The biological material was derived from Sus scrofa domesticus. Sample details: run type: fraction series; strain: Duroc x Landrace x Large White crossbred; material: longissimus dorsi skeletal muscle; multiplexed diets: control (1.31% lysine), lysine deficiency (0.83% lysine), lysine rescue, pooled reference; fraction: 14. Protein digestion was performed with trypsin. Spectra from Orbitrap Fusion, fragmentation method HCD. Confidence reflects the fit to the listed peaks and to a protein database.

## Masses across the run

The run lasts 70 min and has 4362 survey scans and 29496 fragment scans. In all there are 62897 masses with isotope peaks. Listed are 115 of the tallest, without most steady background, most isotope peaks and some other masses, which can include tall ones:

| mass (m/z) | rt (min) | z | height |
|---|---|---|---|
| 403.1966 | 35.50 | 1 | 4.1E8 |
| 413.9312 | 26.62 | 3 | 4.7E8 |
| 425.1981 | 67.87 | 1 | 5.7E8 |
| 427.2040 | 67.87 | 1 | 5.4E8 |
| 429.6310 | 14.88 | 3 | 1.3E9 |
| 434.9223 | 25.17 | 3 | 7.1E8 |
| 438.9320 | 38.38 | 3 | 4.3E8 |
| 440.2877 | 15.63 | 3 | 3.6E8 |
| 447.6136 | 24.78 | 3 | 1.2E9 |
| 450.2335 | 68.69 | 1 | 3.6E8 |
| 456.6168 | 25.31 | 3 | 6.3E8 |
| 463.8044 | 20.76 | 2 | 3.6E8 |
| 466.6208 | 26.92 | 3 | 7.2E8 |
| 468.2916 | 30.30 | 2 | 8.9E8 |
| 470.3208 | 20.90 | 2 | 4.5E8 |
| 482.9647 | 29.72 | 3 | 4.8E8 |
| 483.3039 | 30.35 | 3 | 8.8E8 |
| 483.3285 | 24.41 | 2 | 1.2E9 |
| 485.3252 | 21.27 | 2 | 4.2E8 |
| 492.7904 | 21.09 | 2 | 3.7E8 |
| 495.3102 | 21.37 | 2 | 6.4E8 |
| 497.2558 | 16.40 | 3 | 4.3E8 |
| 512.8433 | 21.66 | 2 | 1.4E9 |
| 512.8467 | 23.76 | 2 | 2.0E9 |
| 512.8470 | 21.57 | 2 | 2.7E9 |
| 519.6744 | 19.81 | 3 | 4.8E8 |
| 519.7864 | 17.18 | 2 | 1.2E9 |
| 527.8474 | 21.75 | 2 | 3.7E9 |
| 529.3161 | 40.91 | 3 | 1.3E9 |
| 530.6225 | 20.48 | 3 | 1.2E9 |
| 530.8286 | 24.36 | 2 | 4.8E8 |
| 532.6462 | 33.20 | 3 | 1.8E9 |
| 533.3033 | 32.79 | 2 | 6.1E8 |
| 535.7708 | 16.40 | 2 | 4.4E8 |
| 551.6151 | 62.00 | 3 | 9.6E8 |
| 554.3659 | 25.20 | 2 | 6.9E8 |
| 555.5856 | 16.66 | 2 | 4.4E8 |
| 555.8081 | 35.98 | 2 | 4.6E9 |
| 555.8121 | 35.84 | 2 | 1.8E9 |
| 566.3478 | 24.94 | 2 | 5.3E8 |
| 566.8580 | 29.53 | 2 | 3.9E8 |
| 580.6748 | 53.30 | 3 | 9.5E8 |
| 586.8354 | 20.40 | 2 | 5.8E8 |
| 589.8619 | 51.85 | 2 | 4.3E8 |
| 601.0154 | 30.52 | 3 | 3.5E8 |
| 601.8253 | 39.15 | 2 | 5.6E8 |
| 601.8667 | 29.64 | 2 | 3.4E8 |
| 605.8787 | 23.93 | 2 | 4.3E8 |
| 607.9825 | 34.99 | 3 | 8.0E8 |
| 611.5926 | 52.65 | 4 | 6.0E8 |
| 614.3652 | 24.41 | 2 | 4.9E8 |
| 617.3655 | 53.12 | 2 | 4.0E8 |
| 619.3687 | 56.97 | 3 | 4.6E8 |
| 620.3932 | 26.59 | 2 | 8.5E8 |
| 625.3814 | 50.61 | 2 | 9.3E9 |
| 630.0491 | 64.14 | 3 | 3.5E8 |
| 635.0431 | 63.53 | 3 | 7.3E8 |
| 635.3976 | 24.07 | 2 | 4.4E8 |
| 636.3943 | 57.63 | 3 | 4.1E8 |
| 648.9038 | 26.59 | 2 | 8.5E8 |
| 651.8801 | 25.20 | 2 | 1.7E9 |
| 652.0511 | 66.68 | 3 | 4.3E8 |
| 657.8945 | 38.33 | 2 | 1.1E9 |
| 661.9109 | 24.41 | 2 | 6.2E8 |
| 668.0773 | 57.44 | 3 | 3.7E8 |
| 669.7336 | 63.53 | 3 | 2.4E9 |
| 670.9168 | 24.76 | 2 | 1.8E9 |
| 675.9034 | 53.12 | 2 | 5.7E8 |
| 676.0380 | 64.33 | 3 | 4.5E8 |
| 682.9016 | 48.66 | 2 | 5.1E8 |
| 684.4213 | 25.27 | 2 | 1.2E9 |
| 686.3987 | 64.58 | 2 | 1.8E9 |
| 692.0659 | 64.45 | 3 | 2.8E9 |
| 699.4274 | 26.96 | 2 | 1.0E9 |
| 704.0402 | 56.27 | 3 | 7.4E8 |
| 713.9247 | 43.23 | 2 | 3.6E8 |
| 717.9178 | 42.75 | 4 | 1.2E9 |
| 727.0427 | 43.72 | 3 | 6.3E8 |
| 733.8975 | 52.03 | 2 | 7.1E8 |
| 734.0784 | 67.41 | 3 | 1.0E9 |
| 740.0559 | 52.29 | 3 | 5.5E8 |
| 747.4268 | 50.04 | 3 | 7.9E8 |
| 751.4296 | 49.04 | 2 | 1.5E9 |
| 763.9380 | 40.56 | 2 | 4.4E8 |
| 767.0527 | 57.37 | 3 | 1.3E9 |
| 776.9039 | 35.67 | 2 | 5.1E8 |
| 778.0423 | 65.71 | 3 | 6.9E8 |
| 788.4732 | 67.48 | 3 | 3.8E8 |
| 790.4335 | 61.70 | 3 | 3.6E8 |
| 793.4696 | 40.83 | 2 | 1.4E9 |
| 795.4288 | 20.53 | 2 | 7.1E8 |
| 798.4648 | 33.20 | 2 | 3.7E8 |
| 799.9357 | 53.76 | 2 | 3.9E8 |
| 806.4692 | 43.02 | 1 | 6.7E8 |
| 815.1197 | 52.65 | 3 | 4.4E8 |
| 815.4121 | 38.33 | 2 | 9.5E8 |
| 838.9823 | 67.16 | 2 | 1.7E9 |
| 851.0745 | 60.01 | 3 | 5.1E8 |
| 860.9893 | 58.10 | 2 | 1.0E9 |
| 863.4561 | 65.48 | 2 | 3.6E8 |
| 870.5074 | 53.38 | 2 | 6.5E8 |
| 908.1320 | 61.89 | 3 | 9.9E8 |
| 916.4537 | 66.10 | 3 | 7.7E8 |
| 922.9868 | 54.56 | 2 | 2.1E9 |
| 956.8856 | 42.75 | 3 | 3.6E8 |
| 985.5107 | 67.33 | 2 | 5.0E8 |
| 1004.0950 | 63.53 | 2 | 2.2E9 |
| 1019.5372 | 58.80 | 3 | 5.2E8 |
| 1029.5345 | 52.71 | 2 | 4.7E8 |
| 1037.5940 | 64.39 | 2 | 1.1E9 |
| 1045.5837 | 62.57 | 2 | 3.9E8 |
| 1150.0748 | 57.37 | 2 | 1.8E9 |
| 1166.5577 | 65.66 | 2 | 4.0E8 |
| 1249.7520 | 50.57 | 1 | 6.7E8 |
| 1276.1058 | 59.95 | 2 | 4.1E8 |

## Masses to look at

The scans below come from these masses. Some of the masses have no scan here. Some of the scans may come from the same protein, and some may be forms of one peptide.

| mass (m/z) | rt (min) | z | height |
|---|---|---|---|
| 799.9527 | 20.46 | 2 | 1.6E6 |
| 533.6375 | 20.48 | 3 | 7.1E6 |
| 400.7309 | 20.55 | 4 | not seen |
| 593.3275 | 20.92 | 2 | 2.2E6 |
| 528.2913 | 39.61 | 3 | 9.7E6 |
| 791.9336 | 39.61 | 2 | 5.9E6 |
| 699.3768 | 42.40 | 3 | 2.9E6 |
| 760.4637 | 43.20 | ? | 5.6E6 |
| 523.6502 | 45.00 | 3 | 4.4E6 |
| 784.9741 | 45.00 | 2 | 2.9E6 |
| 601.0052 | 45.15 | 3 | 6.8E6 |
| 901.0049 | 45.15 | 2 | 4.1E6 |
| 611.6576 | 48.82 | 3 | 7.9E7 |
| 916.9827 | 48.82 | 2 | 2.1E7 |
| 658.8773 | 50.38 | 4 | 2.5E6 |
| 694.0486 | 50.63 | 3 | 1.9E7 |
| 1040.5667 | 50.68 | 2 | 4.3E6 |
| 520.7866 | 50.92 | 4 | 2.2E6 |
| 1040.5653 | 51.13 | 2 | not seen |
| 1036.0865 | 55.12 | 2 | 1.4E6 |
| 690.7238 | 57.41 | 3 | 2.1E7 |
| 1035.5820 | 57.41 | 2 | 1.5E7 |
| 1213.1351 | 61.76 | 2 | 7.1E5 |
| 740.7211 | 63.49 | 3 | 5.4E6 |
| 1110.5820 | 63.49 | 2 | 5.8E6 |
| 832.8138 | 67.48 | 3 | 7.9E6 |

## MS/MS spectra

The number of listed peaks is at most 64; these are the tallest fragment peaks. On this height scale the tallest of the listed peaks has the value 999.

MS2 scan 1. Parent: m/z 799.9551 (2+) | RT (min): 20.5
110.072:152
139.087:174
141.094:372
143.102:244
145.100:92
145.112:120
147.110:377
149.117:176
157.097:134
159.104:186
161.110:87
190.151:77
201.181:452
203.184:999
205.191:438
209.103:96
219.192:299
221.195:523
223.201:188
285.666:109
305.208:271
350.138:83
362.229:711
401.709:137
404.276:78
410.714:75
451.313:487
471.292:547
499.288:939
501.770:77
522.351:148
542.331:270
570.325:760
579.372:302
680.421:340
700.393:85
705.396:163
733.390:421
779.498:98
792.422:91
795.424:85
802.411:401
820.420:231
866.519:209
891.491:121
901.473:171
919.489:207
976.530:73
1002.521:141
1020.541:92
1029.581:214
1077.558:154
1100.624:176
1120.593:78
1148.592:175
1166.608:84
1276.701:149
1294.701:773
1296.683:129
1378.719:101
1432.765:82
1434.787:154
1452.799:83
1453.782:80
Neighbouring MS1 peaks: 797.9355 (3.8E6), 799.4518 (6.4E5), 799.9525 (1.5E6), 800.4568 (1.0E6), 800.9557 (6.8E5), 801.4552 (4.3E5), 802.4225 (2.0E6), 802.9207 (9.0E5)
Sequence: [iTRAQ8plex]-GHAYSVTGAK[iTRAQ8plex] (0.99)
Annotated peaks: [(110.072, "H immonium"), (209.103, "int(HA)"), (305.208, "whole tag"), (362.229, "b1"), (401.709, "b5-H2O^2"), (410.714, "b5^2"), (451.313, "y1"), (471.292, "a2"), (499.288, "b2"), (501.770, "b7-H2O^2"), (522.351, "y2"), (542.331, "a3"), (570.325, "b3"), (579.372, "y3"), (680.421, "y4"), (705.396, "a4"), (733.390, "b4"), (779.498, "y5"), (792.422, "a5"), (802.411, "b5-H2O"), (820.420, "b5"), (866.519, "y6"), (891.491, "a6"), (901.473, "b6-H2O"), (919.489, "b6"), (1002.521, "b7-H2O"), (1020.541, "b7"), (1029.581, "y7"), (1077.558, "b8"), (1100.624, "y8"), (1120.593, "a9"), (1148.592, "b9")]

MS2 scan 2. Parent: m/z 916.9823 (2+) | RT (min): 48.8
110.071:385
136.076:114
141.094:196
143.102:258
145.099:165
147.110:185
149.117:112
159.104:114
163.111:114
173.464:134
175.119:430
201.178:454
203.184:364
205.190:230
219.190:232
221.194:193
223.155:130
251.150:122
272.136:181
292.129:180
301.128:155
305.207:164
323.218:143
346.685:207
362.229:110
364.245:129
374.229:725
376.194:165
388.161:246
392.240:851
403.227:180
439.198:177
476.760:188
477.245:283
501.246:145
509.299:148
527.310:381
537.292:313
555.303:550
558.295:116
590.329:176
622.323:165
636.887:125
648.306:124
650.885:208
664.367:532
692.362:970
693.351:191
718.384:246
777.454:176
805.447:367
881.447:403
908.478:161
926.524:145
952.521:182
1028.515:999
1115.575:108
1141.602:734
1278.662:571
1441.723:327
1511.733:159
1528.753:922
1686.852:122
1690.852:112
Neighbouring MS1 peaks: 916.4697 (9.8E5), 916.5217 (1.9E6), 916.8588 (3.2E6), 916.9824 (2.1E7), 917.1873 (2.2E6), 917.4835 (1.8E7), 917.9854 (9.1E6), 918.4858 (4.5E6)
Sequence: [iTRAQ8plex]-SYHIFYQITSNR (0.99)
Annotated peaks: [(110.071, "H immonium"), (136.076, "Y immonium"), (175.119, "y1"), (223.155, "int(HI-CO)"), (251.150, "int(HI)"), (272.136, "y2-NH3"), (292.129, "int(YQ)"), (301.128, "int(YH)"), (364.245, "a1"), (376.194, "y3"), (392.240, "b1"), (439.198, "int(FYQ)"), (477.245, "y4"), (527.310, "a2"), (537.292, "b2-H2O"), (555.303, "b2"), (558.295, "b6^2"), (590.329, "y5"), (622.323, "b7^2"), (664.367, "a3"), (692.362, "b3"), (718.384, "y6"), (777.454, "a4"), (805.447, "b4"), (881.447, "y7"), (908.478, "precursor-NH3^2"), (952.521, "b5"), (1028.515, "y8"), (1115.575, "b6"), (1141.602, "y9"), (1278.662, "y10"), (1441.723, "y11")]

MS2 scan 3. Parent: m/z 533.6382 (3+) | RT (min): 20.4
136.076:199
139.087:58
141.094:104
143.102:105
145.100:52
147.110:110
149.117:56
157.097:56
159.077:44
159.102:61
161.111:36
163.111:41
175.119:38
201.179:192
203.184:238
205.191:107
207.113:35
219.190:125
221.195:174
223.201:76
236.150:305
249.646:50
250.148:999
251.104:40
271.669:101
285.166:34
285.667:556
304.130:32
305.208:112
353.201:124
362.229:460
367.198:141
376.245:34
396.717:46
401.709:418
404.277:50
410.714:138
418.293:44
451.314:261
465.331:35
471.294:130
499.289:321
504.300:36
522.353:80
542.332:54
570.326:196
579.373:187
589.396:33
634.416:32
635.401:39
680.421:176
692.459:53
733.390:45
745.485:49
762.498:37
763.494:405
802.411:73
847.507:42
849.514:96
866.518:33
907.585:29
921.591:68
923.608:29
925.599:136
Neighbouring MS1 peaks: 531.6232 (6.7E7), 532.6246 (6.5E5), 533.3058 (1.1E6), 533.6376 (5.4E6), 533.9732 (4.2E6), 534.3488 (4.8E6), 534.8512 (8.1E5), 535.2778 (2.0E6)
The same neutral mass as scan 1, in a different charge state and at about the same time. Recurring here: scan 1's b3, b4, b5^2, y1, y2, y3, y4 and y6.
Sequence: [iTRAQ8plex]-GHAYSVTGAK[iTRAQ8plex] (0.99)
Annotated peaks: [(136.076, "Y immonium"), (159.077, "int(TG)"), (250.148, "b2^2"), (285.667, "b3^2"), (362.229, "b1"), (367.198, "b4^2"), (401.709, "b5-H2O^2"), (410.714, "b5^2"), (451.314, "y1"), (471.294, "a2"), (499.289, "b2"), (522.353, "y2"), (542.332, "a3"), (570.326, "b3"), (579.373, "y3"), (680.421, "y4"), (733.390, "b4"), (802.411, "b5-H2O"), (866.518, "y6")]

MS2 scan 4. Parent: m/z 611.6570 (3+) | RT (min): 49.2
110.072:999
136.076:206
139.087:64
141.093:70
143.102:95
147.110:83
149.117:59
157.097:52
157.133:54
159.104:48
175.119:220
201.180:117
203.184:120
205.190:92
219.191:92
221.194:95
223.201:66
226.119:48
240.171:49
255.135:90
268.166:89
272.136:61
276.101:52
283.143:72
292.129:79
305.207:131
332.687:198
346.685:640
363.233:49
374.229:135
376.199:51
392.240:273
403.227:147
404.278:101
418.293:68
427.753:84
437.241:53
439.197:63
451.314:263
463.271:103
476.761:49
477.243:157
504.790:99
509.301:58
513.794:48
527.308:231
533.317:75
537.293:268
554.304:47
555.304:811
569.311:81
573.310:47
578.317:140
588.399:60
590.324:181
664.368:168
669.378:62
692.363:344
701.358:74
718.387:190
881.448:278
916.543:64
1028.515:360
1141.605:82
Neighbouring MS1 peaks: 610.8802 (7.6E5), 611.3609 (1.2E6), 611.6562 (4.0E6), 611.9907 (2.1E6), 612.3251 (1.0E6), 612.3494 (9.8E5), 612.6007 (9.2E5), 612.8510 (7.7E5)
Same neutral mass as scan 2, at another charge and at about the same time. The peaks in common include scan 2's y1, y3, y4, y5, y6, y7, y8 and y9.
Sequence: [iTRAQ8plex]-SYHIFYQITSNR (0.99)
Annotated peaks: [(110.072, "H immonium"), (136.076, "Y immonium"), (175.119, "y1"), (272.136, "y2-NH3"), (292.129, "int(YQ)"), (346.685, "b3^2"), (376.199, "y3"), (392.240, "b1"), (403.227, "b4^2"), (439.197, "int(FYQ)"), (476.761, "b5^2"), (477.243, "y4"), (527.308, "a2"), (537.293, "b2-H2O"), (555.304, "b2"), (573.310, "y5-NH3"), (590.324, "y5"), (664.368, "a3"), (692.363, "b3"), (701.358, "y6-NH3"), (718.387, "y6"), (881.448, "y7"), (1028.515, "y8"), (1141.605, "y9")]

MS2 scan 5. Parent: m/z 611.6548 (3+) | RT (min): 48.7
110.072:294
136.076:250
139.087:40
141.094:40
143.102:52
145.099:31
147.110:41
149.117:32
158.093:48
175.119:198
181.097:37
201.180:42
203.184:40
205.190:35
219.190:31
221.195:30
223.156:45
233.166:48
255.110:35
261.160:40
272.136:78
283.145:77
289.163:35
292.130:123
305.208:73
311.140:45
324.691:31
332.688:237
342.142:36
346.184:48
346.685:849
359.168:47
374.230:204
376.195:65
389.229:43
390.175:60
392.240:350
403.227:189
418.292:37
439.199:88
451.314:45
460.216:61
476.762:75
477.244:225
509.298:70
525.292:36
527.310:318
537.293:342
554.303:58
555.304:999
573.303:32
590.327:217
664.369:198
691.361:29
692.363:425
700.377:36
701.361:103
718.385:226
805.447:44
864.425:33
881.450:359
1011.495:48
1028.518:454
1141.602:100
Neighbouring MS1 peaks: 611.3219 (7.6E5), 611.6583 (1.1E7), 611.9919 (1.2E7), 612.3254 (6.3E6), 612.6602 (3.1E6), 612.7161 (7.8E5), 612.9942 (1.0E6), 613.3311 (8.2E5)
Same precursor as scan 4 and at about the same time. Shared peaks include scan 4's y1, y3, y4, y5, y6, y7, y8 and y9.
Sequence: [iTRAQ8plex]-SYHIFYQITSNR (0.99)
Annotated peaks: [(110.072, "H immonium"), (136.076, "Y immonium"), (158.093, "y1-NH3"), (175.119, "y1"), (233.166, "int(IF-CO)"), (261.160, "int(IF)"), (272.136, "y2-NH3"), (283.145, "int(FY-CO)"), (289.163, "y2"), (292.130, "int(YQ)"), (311.140, "int(FY)"), (346.685, "b3^2"), (359.168, "y3-NH3"), (376.195, "y3"), (392.240, "b1"), (403.227, "b4^2"), (439.199, "int(FYQ)"), (460.216, "y4-NH3"), (476.762, "b5^2"), (477.244, "y4"), (527.310, "a2"), (537.293, "b2-H2O"), (555.304, "b2"), (573.303, "y5-NH3"), (590.327, "y5"), (664.369, "a3"), (692.363, "b3"), (700.377, "y6-H2O"), (701.361, "y6-NH3"), (718.385, "y6"), (805.447, "b4"), (864.425, "y7-NH3"), (881.450, "y7"), (1011.495, "y8-NH3"), (1028.518, "y8"), (1141.602, "y9")]

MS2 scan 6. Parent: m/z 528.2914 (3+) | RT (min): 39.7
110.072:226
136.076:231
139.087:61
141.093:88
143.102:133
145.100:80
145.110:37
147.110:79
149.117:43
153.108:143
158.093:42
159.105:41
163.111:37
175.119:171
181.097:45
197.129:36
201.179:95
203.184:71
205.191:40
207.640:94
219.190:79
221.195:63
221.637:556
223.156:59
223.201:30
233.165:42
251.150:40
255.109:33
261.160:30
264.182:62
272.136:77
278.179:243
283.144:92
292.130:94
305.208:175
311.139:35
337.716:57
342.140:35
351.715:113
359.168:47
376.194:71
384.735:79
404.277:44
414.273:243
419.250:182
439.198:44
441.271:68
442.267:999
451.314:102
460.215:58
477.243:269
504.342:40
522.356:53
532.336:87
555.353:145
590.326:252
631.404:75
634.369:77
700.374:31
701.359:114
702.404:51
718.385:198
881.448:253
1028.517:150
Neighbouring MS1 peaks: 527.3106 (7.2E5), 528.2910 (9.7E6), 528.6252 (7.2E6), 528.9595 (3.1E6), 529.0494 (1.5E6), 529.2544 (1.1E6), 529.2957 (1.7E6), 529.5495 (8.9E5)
Against scan 5, this peptide measures about 250.09 Da lighter. The peaks in common include scan 5's y1, y3, y4, y5, y6, y7 and y8. Moved by the same mass, divided by the ion's charge: scan 5's b3 to 442.267 (b1 here), b3^2 to 221.637 (b1^2 here), b4 to 555.353 (b2 here), b4^2 to 278.179 (b2^2 here), b5^2 to 351.715 (b3^2 here).
Sequence: [iTRAQ8plex]-HIFYQITSNR (0.99)
Annotated peaks: [(110.072, "H immonium"), (136.076, "Y immonium"), (158.093, "y1-NH3"), (175.119, "y1"), (221.637, "b1^2"), (233.165, "int(IF-CO)"), (261.160, "int(IF)"), (272.136, "y2-NH3"), (278.179, "b2^2"), (283.144, "int(FY-CO)"), (292.130, "int(YQ)"), (311.139, "int(FY)"), (351.715, "b3^2"), (359.168, "y3-NH3"), (376.194, "y3"), (414.273, "a1"), (439.198, "int(FYQ)"), (442.267, "b1"), (460.215, "y4-NH3"), (477.243, "y4"), (555.353, "b2"), (590.326, "y5"), (700.374, "y6-H2O"), (701.359, "y6-NH3"), (718.385, "y6"), (881.448, "y7"), (1028.517, "y8")]

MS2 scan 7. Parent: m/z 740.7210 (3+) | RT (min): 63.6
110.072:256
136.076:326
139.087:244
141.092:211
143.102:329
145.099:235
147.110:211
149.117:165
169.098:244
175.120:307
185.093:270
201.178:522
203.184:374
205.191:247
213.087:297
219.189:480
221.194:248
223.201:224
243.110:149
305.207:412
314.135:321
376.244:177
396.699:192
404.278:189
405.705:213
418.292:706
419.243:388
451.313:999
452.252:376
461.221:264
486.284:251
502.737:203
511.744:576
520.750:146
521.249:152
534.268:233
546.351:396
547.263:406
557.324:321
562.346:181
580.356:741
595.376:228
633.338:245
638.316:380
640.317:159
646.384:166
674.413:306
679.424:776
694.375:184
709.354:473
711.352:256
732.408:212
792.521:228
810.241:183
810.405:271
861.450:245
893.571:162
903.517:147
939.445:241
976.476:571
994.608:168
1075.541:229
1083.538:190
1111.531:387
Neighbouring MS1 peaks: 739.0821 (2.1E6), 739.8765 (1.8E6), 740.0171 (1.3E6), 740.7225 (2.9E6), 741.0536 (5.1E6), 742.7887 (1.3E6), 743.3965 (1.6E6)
Sequence: [iTRAQ8plex]-LQQTQNQVDEVVDIMR (0.99)
Annotated peaks: [(175.120, "y1"), (418.292, "b1"), (419.243, "y3"), (534.268, "y4"), (546.351, "b2"), (633.338, "y5"), (674.413, "b3"), (732.408, "y6"), (861.450, "y7"), (903.517, "b5"), (976.476, "y8"), (1075.541, "y9")]

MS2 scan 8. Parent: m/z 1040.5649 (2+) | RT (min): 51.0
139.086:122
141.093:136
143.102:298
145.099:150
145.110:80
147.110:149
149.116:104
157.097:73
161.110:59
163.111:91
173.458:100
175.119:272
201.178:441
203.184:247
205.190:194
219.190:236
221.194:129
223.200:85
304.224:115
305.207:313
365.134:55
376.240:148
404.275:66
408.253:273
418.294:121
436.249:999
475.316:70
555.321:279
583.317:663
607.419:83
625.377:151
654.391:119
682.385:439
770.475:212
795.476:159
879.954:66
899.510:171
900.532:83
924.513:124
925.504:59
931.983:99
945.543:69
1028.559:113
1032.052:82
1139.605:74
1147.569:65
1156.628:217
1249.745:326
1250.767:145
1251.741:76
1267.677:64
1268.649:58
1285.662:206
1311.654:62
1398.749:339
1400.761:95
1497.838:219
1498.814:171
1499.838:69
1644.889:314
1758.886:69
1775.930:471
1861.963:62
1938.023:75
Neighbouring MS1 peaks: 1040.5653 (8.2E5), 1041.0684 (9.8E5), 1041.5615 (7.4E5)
Sequence: [iTRAQ8plex]-MFVLEQEEYK[iTRAQ8plex]R (0.99)
Annotated peaks: [(175.119, "y1"), (408.253, "a1"), (436.249, "b1"), (555.321, "a2"), (583.317, "b2"), (607.419, "y2"), (654.391, "a3"), (682.385, "b3"), (770.475, "y3"), (795.476, "b4"), (899.510, "y4"), (924.513, "b5"), (1028.559, "y5"), (1032.052, "precursor-NH3^2"), (1139.605, "y6-NH3"), (1156.628, "y6"), (1267.677, "y7-H2O"), (1268.649, "y7-NH3"), (1285.662, "y7"), (1398.749, "y8"), (1497.838, "y9"), (1644.889, "y10")]

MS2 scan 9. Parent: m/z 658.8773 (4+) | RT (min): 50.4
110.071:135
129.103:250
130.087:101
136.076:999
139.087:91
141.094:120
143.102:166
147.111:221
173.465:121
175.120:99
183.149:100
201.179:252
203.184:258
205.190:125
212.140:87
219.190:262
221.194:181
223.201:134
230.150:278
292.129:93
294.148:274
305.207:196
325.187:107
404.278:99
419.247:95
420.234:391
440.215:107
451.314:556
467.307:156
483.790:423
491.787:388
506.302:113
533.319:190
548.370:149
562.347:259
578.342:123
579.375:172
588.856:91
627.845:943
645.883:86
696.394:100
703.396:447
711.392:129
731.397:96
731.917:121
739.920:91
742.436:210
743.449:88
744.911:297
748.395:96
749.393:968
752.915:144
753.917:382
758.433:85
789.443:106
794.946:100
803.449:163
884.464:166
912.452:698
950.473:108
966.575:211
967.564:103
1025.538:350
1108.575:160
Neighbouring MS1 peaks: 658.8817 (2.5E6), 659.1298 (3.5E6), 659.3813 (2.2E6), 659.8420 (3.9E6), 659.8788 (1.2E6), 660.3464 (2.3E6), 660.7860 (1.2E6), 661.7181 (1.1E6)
Sequence: unassigned

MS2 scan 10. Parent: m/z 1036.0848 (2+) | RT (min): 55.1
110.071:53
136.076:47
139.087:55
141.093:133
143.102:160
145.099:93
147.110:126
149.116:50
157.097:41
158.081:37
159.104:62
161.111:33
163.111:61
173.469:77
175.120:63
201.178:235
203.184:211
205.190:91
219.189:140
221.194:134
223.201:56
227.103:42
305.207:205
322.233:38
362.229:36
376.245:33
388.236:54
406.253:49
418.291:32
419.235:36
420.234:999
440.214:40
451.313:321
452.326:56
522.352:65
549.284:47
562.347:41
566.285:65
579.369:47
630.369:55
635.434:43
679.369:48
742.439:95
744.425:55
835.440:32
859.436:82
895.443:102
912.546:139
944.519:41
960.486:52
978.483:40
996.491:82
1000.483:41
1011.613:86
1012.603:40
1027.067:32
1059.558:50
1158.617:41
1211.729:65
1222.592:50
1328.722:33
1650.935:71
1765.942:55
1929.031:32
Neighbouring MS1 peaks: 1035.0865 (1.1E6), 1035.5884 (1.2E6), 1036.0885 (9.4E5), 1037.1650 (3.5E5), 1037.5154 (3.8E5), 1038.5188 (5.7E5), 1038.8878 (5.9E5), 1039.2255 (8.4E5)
Sequence: [iTRAQ8plex]-DPLNDTVVGLYQK[iTRAQ8plex] as its M+1 isotope (0.99)
Annotated peaks: [(136.076, "Y immonium"), (157.097, "int(VG)"), (420.234, "b1"), (451.313, "y1"), (562.347, "y2-NH3"), (579.369, "y2"), (630.369, "b3"), (742.439, "y3"), (744.425, "b4"), (859.436, "b5"), (912.546, "y5"), (960.486, "b6"), (1011.613, "y6"), (1027.067, "precursor-NH3^2"), (1059.558, "b7"), (1158.617, "b8"), (1211.729, "y8"), (1328.722, "b10"), (1650.935, "y12")]

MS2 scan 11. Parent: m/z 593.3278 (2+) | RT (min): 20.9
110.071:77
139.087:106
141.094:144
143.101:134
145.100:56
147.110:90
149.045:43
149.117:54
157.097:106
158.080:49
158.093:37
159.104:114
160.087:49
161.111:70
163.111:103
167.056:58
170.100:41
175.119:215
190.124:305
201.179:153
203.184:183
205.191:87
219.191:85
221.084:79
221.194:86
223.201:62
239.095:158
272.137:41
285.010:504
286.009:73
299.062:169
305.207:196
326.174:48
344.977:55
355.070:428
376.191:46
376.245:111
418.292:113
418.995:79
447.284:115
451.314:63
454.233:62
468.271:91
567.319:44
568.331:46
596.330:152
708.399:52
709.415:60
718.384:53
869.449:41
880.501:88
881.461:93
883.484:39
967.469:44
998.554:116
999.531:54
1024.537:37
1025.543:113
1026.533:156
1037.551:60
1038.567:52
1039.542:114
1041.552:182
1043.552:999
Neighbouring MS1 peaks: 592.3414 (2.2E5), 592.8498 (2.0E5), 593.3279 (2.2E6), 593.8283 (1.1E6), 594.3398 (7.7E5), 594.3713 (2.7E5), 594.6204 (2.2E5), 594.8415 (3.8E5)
Sequence: unassigned

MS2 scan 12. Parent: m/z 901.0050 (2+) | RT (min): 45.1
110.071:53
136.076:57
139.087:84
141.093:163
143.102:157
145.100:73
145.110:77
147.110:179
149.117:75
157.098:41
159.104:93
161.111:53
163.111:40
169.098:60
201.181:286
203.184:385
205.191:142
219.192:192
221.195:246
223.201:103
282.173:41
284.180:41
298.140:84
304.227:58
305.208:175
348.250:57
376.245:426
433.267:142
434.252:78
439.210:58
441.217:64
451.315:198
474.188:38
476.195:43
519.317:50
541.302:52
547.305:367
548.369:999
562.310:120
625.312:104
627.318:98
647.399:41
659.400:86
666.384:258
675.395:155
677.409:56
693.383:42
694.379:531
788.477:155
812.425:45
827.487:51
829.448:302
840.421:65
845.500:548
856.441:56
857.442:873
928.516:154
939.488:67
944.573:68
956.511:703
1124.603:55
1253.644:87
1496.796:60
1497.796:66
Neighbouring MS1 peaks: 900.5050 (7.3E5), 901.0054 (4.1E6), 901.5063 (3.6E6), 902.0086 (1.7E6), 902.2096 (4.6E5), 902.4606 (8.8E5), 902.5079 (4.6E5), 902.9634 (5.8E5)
Sequence: [iTRAQ8plex]-AGNFYVPAEPK[iTRAQ8plex] (0.99)
Annotated peaks: [(136.076, "Y immonium"), (169.098, "int(PA)"), (298.140, "int(PAE)"), (348.250, "a1"), (376.245, "b1"), (433.267, "b2"), (451.315, "y1"), (519.317, "a3"), (547.305, "b3"), (548.369, "y2"), (659.400, "y3-H2O"), (666.384, "a4"), (677.409, "y3"), (694.379, "b4"), (827.487, "y5-H2O"), (829.448, "a5"), (840.421, "b5-NH3"), (845.500, "y5"), (857.442, "b5"), (928.516, "a6"), (939.488, "b6-NH3"), (944.573, "y6"), (956.511, "b6"), (1124.603, "b8"), (1253.644, "b9")]

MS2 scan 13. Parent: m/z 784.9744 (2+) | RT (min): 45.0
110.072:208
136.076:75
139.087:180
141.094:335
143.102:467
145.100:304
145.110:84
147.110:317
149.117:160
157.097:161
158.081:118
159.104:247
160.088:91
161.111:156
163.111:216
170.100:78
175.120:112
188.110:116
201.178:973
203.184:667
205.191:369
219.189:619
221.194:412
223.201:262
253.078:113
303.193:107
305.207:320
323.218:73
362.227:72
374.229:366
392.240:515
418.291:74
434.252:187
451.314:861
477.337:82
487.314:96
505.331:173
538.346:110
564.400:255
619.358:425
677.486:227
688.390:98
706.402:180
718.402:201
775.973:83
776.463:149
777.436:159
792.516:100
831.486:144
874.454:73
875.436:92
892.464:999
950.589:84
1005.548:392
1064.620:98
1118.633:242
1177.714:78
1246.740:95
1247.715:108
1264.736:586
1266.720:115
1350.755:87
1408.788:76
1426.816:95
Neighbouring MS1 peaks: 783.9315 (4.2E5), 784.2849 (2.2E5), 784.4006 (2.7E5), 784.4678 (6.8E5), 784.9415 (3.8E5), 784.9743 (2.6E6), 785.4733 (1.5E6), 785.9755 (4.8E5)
Sequence: [iTRAQ8plex]-SLNSADLLK[iTRAQ8plex] (0.99)
Annotated peaks: [(392.240, "b1"), (451.314, "y1"), (477.337, "a2"), (487.314, "b2-H2O"), (505.331, "b2"), (564.400, "y2"), (677.486, "y3"), (688.390, "b4-H2O"), (706.402, "b4"), (775.973, "precursor-H2O^2"), (776.463, "precursor-NH3^2"), (777.436, "b5"), (792.516, "y4"), (874.454, "b6-H2O"), (875.436, "b6-NH3"), (892.464, "b6"), (950.589, "y6"), (1005.548, "b7"), (1064.620, "y7"), (1118.633, "b8"), (1177.714, "y8")]

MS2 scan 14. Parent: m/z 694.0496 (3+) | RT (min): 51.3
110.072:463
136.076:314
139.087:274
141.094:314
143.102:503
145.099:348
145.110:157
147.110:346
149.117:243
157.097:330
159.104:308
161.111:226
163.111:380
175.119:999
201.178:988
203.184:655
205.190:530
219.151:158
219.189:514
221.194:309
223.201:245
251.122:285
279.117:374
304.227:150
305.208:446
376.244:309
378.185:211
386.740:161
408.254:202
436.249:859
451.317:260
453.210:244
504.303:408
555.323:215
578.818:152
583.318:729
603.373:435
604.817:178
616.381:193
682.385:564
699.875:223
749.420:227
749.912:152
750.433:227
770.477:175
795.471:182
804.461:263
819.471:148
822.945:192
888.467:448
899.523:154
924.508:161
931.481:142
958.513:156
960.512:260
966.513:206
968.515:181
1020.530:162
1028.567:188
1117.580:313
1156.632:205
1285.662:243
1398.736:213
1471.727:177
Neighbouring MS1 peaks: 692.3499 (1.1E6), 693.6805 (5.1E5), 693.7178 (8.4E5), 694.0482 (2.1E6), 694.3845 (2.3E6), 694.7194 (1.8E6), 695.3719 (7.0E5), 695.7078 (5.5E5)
The same neutral mass as scan 8, in a different charge state and at about the same time. The peaks in common include that scan's b5, y1, y3, y4, y5, y6, y7 and y8.
Sequence: [iTRAQ8plex]-MFVLEQEEYK[iTRAQ8plex]R (0.99)
Annotated peaks: [(136.076, "Y immonium"), (175.119, "y1"), (305.208, "whole tag"), (408.254, "a1"), (436.249, "b1"), (555.323, "a2"), (578.818, "y6^2"), (583.318, "b2"), (682.385, "b3"), (699.875, "y8^2"), (749.420, "y9^2"), (770.477, "y3"), (795.471, "b4"), (822.945, "y10^2"), (899.523, "y4"), (924.508, "b5"), (1028.567, "y5"), (1156.632, "y6"), (1285.662, "y7"), (1398.736, "y8")]

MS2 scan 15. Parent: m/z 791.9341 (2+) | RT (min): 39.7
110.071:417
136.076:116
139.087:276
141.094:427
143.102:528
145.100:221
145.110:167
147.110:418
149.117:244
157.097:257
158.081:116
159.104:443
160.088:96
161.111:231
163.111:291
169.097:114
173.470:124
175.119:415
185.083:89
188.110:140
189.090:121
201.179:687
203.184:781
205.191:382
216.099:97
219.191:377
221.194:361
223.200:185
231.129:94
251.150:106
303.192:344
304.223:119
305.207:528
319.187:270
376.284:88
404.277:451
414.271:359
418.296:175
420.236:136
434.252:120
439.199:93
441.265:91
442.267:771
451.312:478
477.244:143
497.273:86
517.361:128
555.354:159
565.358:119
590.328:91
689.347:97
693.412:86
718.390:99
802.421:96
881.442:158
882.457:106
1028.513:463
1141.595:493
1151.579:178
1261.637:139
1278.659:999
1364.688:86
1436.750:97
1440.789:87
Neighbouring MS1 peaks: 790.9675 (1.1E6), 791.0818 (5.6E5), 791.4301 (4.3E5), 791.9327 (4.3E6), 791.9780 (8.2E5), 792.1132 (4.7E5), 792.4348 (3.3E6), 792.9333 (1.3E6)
Same neutral mass as scan 6, in a different charge state and at about the same time. The peaks in common include that scan's b1, b2, y1, y4, y5, y6, y7 and y8.
Sequence: [iTRAQ8plex]-HIFYQITSNR (0.99)
Annotated peaks: [(110.071, "H immonium"), (136.076, "Y immonium"), (175.119, "y1"), (414.271, "a1"), (439.199, "int(FYQ)"), (442.267, "b1"), (477.244, "y4"), (497.273, "b5^2"), (555.354, "b2"), (590.328, "y5"), (718.390, "y6"), (881.442, "y7"), (1028.513, "y8"), (1141.595, "y9")]

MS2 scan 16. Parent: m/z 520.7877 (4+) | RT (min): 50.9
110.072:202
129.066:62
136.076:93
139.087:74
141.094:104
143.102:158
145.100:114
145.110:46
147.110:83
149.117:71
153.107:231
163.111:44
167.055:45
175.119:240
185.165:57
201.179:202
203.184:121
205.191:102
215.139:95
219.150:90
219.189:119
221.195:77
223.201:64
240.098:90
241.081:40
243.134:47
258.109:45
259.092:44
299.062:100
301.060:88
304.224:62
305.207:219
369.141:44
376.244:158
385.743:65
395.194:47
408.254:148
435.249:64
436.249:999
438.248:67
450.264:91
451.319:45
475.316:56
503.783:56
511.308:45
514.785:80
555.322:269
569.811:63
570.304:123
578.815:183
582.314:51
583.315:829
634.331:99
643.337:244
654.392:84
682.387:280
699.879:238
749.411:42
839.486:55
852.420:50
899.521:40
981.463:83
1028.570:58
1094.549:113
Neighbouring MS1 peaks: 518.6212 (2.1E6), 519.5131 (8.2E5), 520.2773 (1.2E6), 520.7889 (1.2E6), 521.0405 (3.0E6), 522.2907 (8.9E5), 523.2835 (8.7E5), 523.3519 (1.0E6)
The same neutral mass as scan 14, at another charge and at about the same time. Shared peaks include that scan's b2, b3, y1, y4, y5, y6^2, y8^2 and y9^2.
Sequence: [iTRAQ8plex]-MFVLEQEEYK[iTRAQ8plex]R (0.99)
Annotated peaks: [(136.076, "Y immonium"), (175.119, "y1"), (215.139, "int(LE-CO)"), (240.098, "int(EQ-H2O)"), (241.081, "int(EE-H2O)"), (243.134, "int(LE)"), (258.109, "int(EQ)"), (259.092, "int(EE)"), (385.743, "y3^2"), (408.254, "a1"), (436.249, "b1"), (450.264, "y4^2"), (514.785, "y5^2"), (555.322, "a2"), (569.811, "y6-H2O^2"), (570.304, "y6-NH3^2"), (578.815, "y6^2"), (583.315, "b2"), (634.331, "y7-H2O^2"), (643.337, "y7^2"), (654.392, "a3"), (682.387, "b3"), (699.879, "y8^2"), (749.411, "y9^2"), (899.521, "y4"), (1028.570, "y5")]

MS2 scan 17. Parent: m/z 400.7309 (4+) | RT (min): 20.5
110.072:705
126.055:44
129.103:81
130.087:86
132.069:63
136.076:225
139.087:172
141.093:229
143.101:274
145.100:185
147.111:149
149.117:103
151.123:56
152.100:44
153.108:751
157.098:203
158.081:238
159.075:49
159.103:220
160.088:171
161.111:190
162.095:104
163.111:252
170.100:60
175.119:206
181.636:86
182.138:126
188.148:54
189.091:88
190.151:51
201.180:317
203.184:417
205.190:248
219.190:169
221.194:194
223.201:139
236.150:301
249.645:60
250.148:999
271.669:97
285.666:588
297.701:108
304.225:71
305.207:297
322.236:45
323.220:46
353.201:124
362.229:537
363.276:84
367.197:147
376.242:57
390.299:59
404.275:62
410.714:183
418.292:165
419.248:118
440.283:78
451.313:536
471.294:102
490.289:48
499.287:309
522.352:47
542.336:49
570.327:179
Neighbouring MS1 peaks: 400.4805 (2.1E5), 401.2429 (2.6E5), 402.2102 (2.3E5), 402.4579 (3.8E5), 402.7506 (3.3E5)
Sequence: [iTRAQ8plex]-GHAYSVTGAK[iTRAQ8plex] as its M+1 isotope (0.99)
Annotated peaks: [(110.072, "H immonium"), (136.076, "Y immonium"), (250.148, "b2^2"), (285.666, "b3^2"), (362.229, "b1"), (367.197, "b4^2"), (410.714, "b5^2"), (451.313, "y1"), (471.294, "a2"), (499.287, "b2"), (522.352, "y2"), (542.336, "a3"), (570.327, "b3")]

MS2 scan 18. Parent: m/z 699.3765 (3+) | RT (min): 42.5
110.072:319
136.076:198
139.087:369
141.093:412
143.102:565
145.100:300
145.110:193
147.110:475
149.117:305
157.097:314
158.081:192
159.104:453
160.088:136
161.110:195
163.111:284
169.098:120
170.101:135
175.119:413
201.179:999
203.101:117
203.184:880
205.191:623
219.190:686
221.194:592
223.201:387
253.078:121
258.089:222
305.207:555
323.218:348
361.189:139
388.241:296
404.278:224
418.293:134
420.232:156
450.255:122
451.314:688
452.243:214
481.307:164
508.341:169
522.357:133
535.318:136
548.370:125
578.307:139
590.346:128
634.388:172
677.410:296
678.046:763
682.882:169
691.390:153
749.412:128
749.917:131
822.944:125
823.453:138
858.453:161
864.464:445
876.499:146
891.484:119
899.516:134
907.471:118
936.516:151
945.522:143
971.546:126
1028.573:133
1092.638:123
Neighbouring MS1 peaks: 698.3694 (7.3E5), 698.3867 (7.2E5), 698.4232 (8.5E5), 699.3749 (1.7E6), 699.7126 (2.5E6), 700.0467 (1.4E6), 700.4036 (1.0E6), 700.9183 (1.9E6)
Sequence: [iTRAQ8plex]-M[Oxidation]FVLEQEEYK[iTRAQ8plex]R (0.40); or something else (0.60)
Annotated peaks: [(136.076, "Y immonium"), (175.119, "y1"), (452.243, "b1"), (535.318, "b2-CH4SO"), (634.388, "b3-CH4SO"), (678.046, "precursor-CH4SO^3"), (749.412, "y9^2"), (749.917, "y9^2 isotope"), (822.944, "y10^2"), (899.516, "y4"), (1028.573, "y5")]

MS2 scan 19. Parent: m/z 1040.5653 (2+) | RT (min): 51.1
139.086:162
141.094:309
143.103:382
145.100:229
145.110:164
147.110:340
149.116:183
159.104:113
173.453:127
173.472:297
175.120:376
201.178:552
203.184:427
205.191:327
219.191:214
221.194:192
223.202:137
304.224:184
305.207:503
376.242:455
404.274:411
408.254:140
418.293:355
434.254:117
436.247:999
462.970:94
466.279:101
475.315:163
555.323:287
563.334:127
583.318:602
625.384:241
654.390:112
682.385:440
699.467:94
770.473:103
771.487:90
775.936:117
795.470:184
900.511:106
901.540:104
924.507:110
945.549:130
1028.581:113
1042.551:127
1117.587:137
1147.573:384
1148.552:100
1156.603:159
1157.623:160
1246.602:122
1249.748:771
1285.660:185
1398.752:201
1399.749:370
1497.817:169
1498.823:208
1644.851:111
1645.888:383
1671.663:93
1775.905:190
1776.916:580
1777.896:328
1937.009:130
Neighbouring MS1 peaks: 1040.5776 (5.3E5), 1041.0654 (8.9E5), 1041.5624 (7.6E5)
Same precursor as scan 8 and at about the same time. Shared peaks include scan 8's b5, y1, y3, y5, y6, y7, y8 and y9.
Sequence: [iTRAQ8plex]-MFVLEQEEYK[iTRAQ8plex]R (0.99)
Annotated peaks: [(175.120, "y1"), (408.254, "a1"), (436.247, "b1"), (555.323, "a2"), (583.318, "b2"), (654.390, "a3"), (682.385, "b3"), (770.473, "y3"), (795.470, "b4"), (924.507, "b5"), (1028.581, "y5"), (1156.603, "y6"), (1285.660, "y7"), (1398.752, "y8"), (1497.817, "y9"), (1498.823, "y9 isotope"), (1644.851, "y10")]

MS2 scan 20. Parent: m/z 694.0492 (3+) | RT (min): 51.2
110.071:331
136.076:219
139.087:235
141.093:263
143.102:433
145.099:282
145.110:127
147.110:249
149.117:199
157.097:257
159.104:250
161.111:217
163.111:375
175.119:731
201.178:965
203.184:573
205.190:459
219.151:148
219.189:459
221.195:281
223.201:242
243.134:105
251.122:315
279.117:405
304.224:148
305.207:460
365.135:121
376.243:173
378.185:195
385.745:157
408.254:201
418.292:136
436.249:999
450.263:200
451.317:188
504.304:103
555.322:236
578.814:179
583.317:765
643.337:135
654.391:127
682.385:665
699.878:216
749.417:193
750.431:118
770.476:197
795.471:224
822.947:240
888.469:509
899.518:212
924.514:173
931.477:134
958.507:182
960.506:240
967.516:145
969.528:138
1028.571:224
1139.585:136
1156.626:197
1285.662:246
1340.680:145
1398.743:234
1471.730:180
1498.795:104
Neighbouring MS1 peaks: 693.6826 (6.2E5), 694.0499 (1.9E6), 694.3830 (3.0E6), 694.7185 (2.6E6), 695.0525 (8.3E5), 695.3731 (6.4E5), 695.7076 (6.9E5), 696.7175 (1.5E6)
The same precursor as scan 14 and at about the same time. The peaks in common include that scan's y5, y6, y6^2, y7, y8, y8^2, y9^2 and y10^2.
Sequence: [iTRAQ8plex]-MFVLEQEEYK[iTRAQ8plex]R (0.99)
Annotated peaks: [(136.076, "Y immonium"), (175.119, "y1"), (243.134, "int(LE)"), (385.745, "y3^2"), (408.254, "a1"), (436.249, "b1"), (450.263, "y4^2"), (555.322, "a2"), (578.814, "y6^2"), (583.317, "b2"), (643.337, "y7^2"), (654.391, "a3"), (682.385, "b3"), (699.878, "y8^2"), (749.417, "y9^2"), (770.476, "y3"), (795.471, "b4"), (822.947, "y10^2"), (899.518, "y4"), (924.514, "b5"), (1028.571, "y5"), (1139.585, "y6-NH3"), (1156.626, "y6"), (1285.662, "y7"), (1398.743, "y8")]

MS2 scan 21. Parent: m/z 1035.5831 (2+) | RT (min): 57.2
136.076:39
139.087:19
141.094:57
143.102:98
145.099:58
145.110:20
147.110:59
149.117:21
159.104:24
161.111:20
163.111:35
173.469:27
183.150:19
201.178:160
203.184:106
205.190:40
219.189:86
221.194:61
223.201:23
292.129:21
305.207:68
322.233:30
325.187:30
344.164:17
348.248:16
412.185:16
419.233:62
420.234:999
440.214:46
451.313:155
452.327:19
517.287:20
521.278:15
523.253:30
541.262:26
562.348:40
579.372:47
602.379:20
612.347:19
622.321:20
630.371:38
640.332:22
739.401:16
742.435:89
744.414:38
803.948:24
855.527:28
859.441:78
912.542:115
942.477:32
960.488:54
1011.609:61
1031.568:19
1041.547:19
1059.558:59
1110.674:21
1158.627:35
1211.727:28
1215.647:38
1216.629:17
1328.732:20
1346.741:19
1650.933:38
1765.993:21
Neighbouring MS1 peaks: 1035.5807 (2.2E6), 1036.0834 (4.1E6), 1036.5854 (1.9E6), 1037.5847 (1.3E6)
Sequence: [iTRAQ8plex]-DPLNDTVVGLYQK[iTRAQ8plex] (0.99)
Annotated peaks: [(136.076, "Y immonium"), (292.129, "int(YQ)"), (325.187, "int(PLN)"), (420.234, "b1"), (440.214, "int(PLND)"), (451.313, "y1"), (517.287, "b2"), (541.262, "int(PLNDT)"), (562.348, "y2-NH3"), (579.372, "y2"), (602.379, "a3"), (630.371, "b3"), (742.435, "y3"), (744.414, "b4"), (855.527, "y4"), (859.441, "b5"), (912.542, "y5"), (942.477, "b6-H2O"), (960.488, "b6"), (1011.609, "y6"), (1031.568, "a7"), (1041.547, "b7-H2O"), (1059.558, "b7"), (1110.674, "y7"), (1158.627, "b8"), (1211.727, "y8"), (1215.647, "b9"), (1328.732, "b10"), (1650.933, "y12")]

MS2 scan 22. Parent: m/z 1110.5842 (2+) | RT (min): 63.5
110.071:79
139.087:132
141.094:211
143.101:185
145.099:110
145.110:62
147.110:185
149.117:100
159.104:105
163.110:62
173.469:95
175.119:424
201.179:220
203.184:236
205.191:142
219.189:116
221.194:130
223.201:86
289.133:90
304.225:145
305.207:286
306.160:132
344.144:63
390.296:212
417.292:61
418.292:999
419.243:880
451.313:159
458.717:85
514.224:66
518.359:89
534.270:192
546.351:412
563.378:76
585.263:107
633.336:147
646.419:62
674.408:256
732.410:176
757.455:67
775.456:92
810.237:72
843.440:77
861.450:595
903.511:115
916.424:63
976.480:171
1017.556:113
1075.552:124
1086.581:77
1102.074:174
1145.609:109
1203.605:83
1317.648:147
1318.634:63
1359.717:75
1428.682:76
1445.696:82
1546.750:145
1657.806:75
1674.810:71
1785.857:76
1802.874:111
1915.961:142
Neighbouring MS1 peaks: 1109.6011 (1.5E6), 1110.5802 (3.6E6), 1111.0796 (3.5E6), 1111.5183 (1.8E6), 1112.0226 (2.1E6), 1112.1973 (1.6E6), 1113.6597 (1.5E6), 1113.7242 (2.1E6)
The same neutral mass as scan 7, in a different charge state and at about the same time. Recurring here: scan 7's y1, y3, y4, y5, y6, y7, y8 and y9.
Sequence: [iTRAQ8plex]-LQQTQNQVDEVVDIMR (0.99)
Annotated peaks: [(175.119, "y1"), (289.133, "y2-NH3"), (306.160, "y2"), (344.144, "int(VDE)"), (390.296, "a1"), (418.292, "b1"), (419.243, "y3"), (518.359, "a2"), (534.270, "y4"), (546.351, "b2"), (633.336, "y5"), (646.419, "a3"), (674.408, "b3"), (732.410, "y6"), (757.455, "b4-H2O"), (775.456, "b4"), (843.440, "y7-H2O"), (861.450, "y7"), (903.511, "b5"), (976.480, "y8"), (1017.556, "b6"), (1075.552, "y9"), (1102.074, "precursor-NH3^2"), (1145.609, "b7"), (1203.605, "y10"), (1317.648, "y11"), (1359.717, "b9"), (1428.682, "y12-NH3"), (1445.696, "y12"), (1546.750, "y13"), (1657.806, "y14-NH3"), (1674.810, "y14"), (1785.857, "y15-NH3"), (1802.874, "y15")]

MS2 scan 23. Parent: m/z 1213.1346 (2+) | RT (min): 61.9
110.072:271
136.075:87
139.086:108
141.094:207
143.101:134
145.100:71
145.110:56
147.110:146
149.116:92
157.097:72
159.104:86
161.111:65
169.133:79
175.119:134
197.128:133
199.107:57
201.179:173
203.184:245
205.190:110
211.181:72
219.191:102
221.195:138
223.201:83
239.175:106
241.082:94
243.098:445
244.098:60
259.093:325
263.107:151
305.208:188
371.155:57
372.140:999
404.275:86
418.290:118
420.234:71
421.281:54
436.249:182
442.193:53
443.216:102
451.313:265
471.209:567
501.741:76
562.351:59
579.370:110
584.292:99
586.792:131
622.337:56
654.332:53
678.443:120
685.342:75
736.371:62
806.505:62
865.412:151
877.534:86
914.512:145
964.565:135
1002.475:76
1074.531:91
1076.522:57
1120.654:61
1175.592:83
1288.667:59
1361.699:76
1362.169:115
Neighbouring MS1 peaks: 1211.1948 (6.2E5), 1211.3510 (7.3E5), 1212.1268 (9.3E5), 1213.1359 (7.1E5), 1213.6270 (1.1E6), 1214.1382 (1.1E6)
Sequence: [Acetyl]-AEEVITPVYC[Carbamidomethyl]TGVSAQVQK[iTRAQ8plex] (0.99)
Annotated peaks: [(136.075, "Y immonium"), (243.098, "b2"), (372.140, "b3"), (451.313, "y1"), (471.209, "b4"), (562.351, "y2-NH3"), (579.370, "y2"), (584.292, "b5"), (678.443, "y3"), (685.342, "b6"), (806.505, "y4"), (877.534, "y5"), (964.565, "y6"), (1120.654, "y8")]

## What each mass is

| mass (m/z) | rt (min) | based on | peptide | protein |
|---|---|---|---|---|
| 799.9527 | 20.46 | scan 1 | [iTRAQ8plex]-GHAYSVTGAK[iTRAQ8plex] | CAPN1 |
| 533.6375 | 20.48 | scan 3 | [iTRAQ8plex]-GHAYSVTGAK[iTRAQ8plex] | CAPN1 |
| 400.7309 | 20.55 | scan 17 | [iTRAQ8plex]-GHAYSVTGAK[iTRAQ8plex] as its M+1 isotope | CAPN1 |
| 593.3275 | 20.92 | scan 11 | unlabelled | - |
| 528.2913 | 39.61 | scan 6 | [iTRAQ8plex]-HIFYQITSNR | MYH2 |
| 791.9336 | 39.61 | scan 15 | [iTRAQ8plex]-HIFYQITSNR | MYH2 |
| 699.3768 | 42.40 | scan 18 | [iTRAQ8plex]-M[Oxidation]FVLEQEEYK[iTRAQ8plex]R (only a guess) | MYH2, if the peptide is right |
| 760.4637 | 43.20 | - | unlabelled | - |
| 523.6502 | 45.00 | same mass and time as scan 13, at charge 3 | [iTRAQ8plex]-SLNSADLLK[iTRAQ8plex] | MYH2 |
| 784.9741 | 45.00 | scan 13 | [iTRAQ8plex]-SLNSADLLK[iTRAQ8plex] | MYH2 |
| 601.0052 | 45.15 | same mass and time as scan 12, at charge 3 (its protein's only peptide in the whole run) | [iTRAQ8plex]-AGNFYVPAEPK[iTRAQ8plex] | RPL7 (rests on one peptide) |
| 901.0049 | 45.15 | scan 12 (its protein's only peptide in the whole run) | [iTRAQ8plex]-AGNFYVPAEPK[iTRAQ8plex] | RPL7 (rests on one peptide) |
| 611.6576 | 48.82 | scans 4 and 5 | [iTRAQ8plex]-SYHIFYQITSNR | MYH2 |
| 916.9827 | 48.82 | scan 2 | [iTRAQ8plex]-SYHIFYQITSNR | MYH2 |
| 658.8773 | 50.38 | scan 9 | unlabelled | - |
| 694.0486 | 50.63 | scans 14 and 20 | [iTRAQ8plex]-MFVLEQEEYK[iTRAQ8plex]R | MYH2 |
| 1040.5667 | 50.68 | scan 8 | [iTRAQ8plex]-MFVLEQEEYK[iTRAQ8plex]R | MYH2 |
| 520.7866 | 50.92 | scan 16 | [iTRAQ8plex]-MFVLEQEEYK[iTRAQ8plex]R | MYH2 |
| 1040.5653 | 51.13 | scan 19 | [iTRAQ8plex]-MFVLEQEEYK[iTRAQ8plex]R | MYH2 |
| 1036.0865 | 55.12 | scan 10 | [iTRAQ8plex]-DPLNDTVVGLYQK[iTRAQ8plex] as its M+1 isotope | MYH2 |
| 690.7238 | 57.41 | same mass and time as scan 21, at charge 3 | [iTRAQ8plex]-DPLNDTVVGLYQK[iTRAQ8plex] | MYH2 |
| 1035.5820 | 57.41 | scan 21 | [iTRAQ8plex]-DPLNDTVVGLYQK[iTRAQ8plex] | MYH2 |
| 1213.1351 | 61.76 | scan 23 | [Acetyl]-AEEVITPVYC[Carbamidomethyl]TGVSAQVQK[iTRAQ8plex] | CAPN1 |
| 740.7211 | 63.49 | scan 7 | [iTRAQ8plex]-LQQTQNQVDEVVDIMR | VAMP3 |
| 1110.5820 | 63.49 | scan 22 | [iTRAQ8plex]-LQQTQNQVDEVVDIMR | VAMP3 |
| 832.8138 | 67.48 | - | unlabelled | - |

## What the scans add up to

- Scans 1, 3, 17 and 23: 2 peptides of Calpain-1 catalytic subunit (CAPN1, P35750). These scans cover residues 2-20 and 271-280 of its 714 residues.
- Scans 2, 4, 5, 6, 8, 10, 13, 14, 15, 16, 19, 20 and 21: 5 peptides of Myosin-2 (MYH2, Q9TV63). These scans cover residues 285-296, 392-400, 496-506 and 602-614 of its 1939 residues. Scan 18 may belong here too.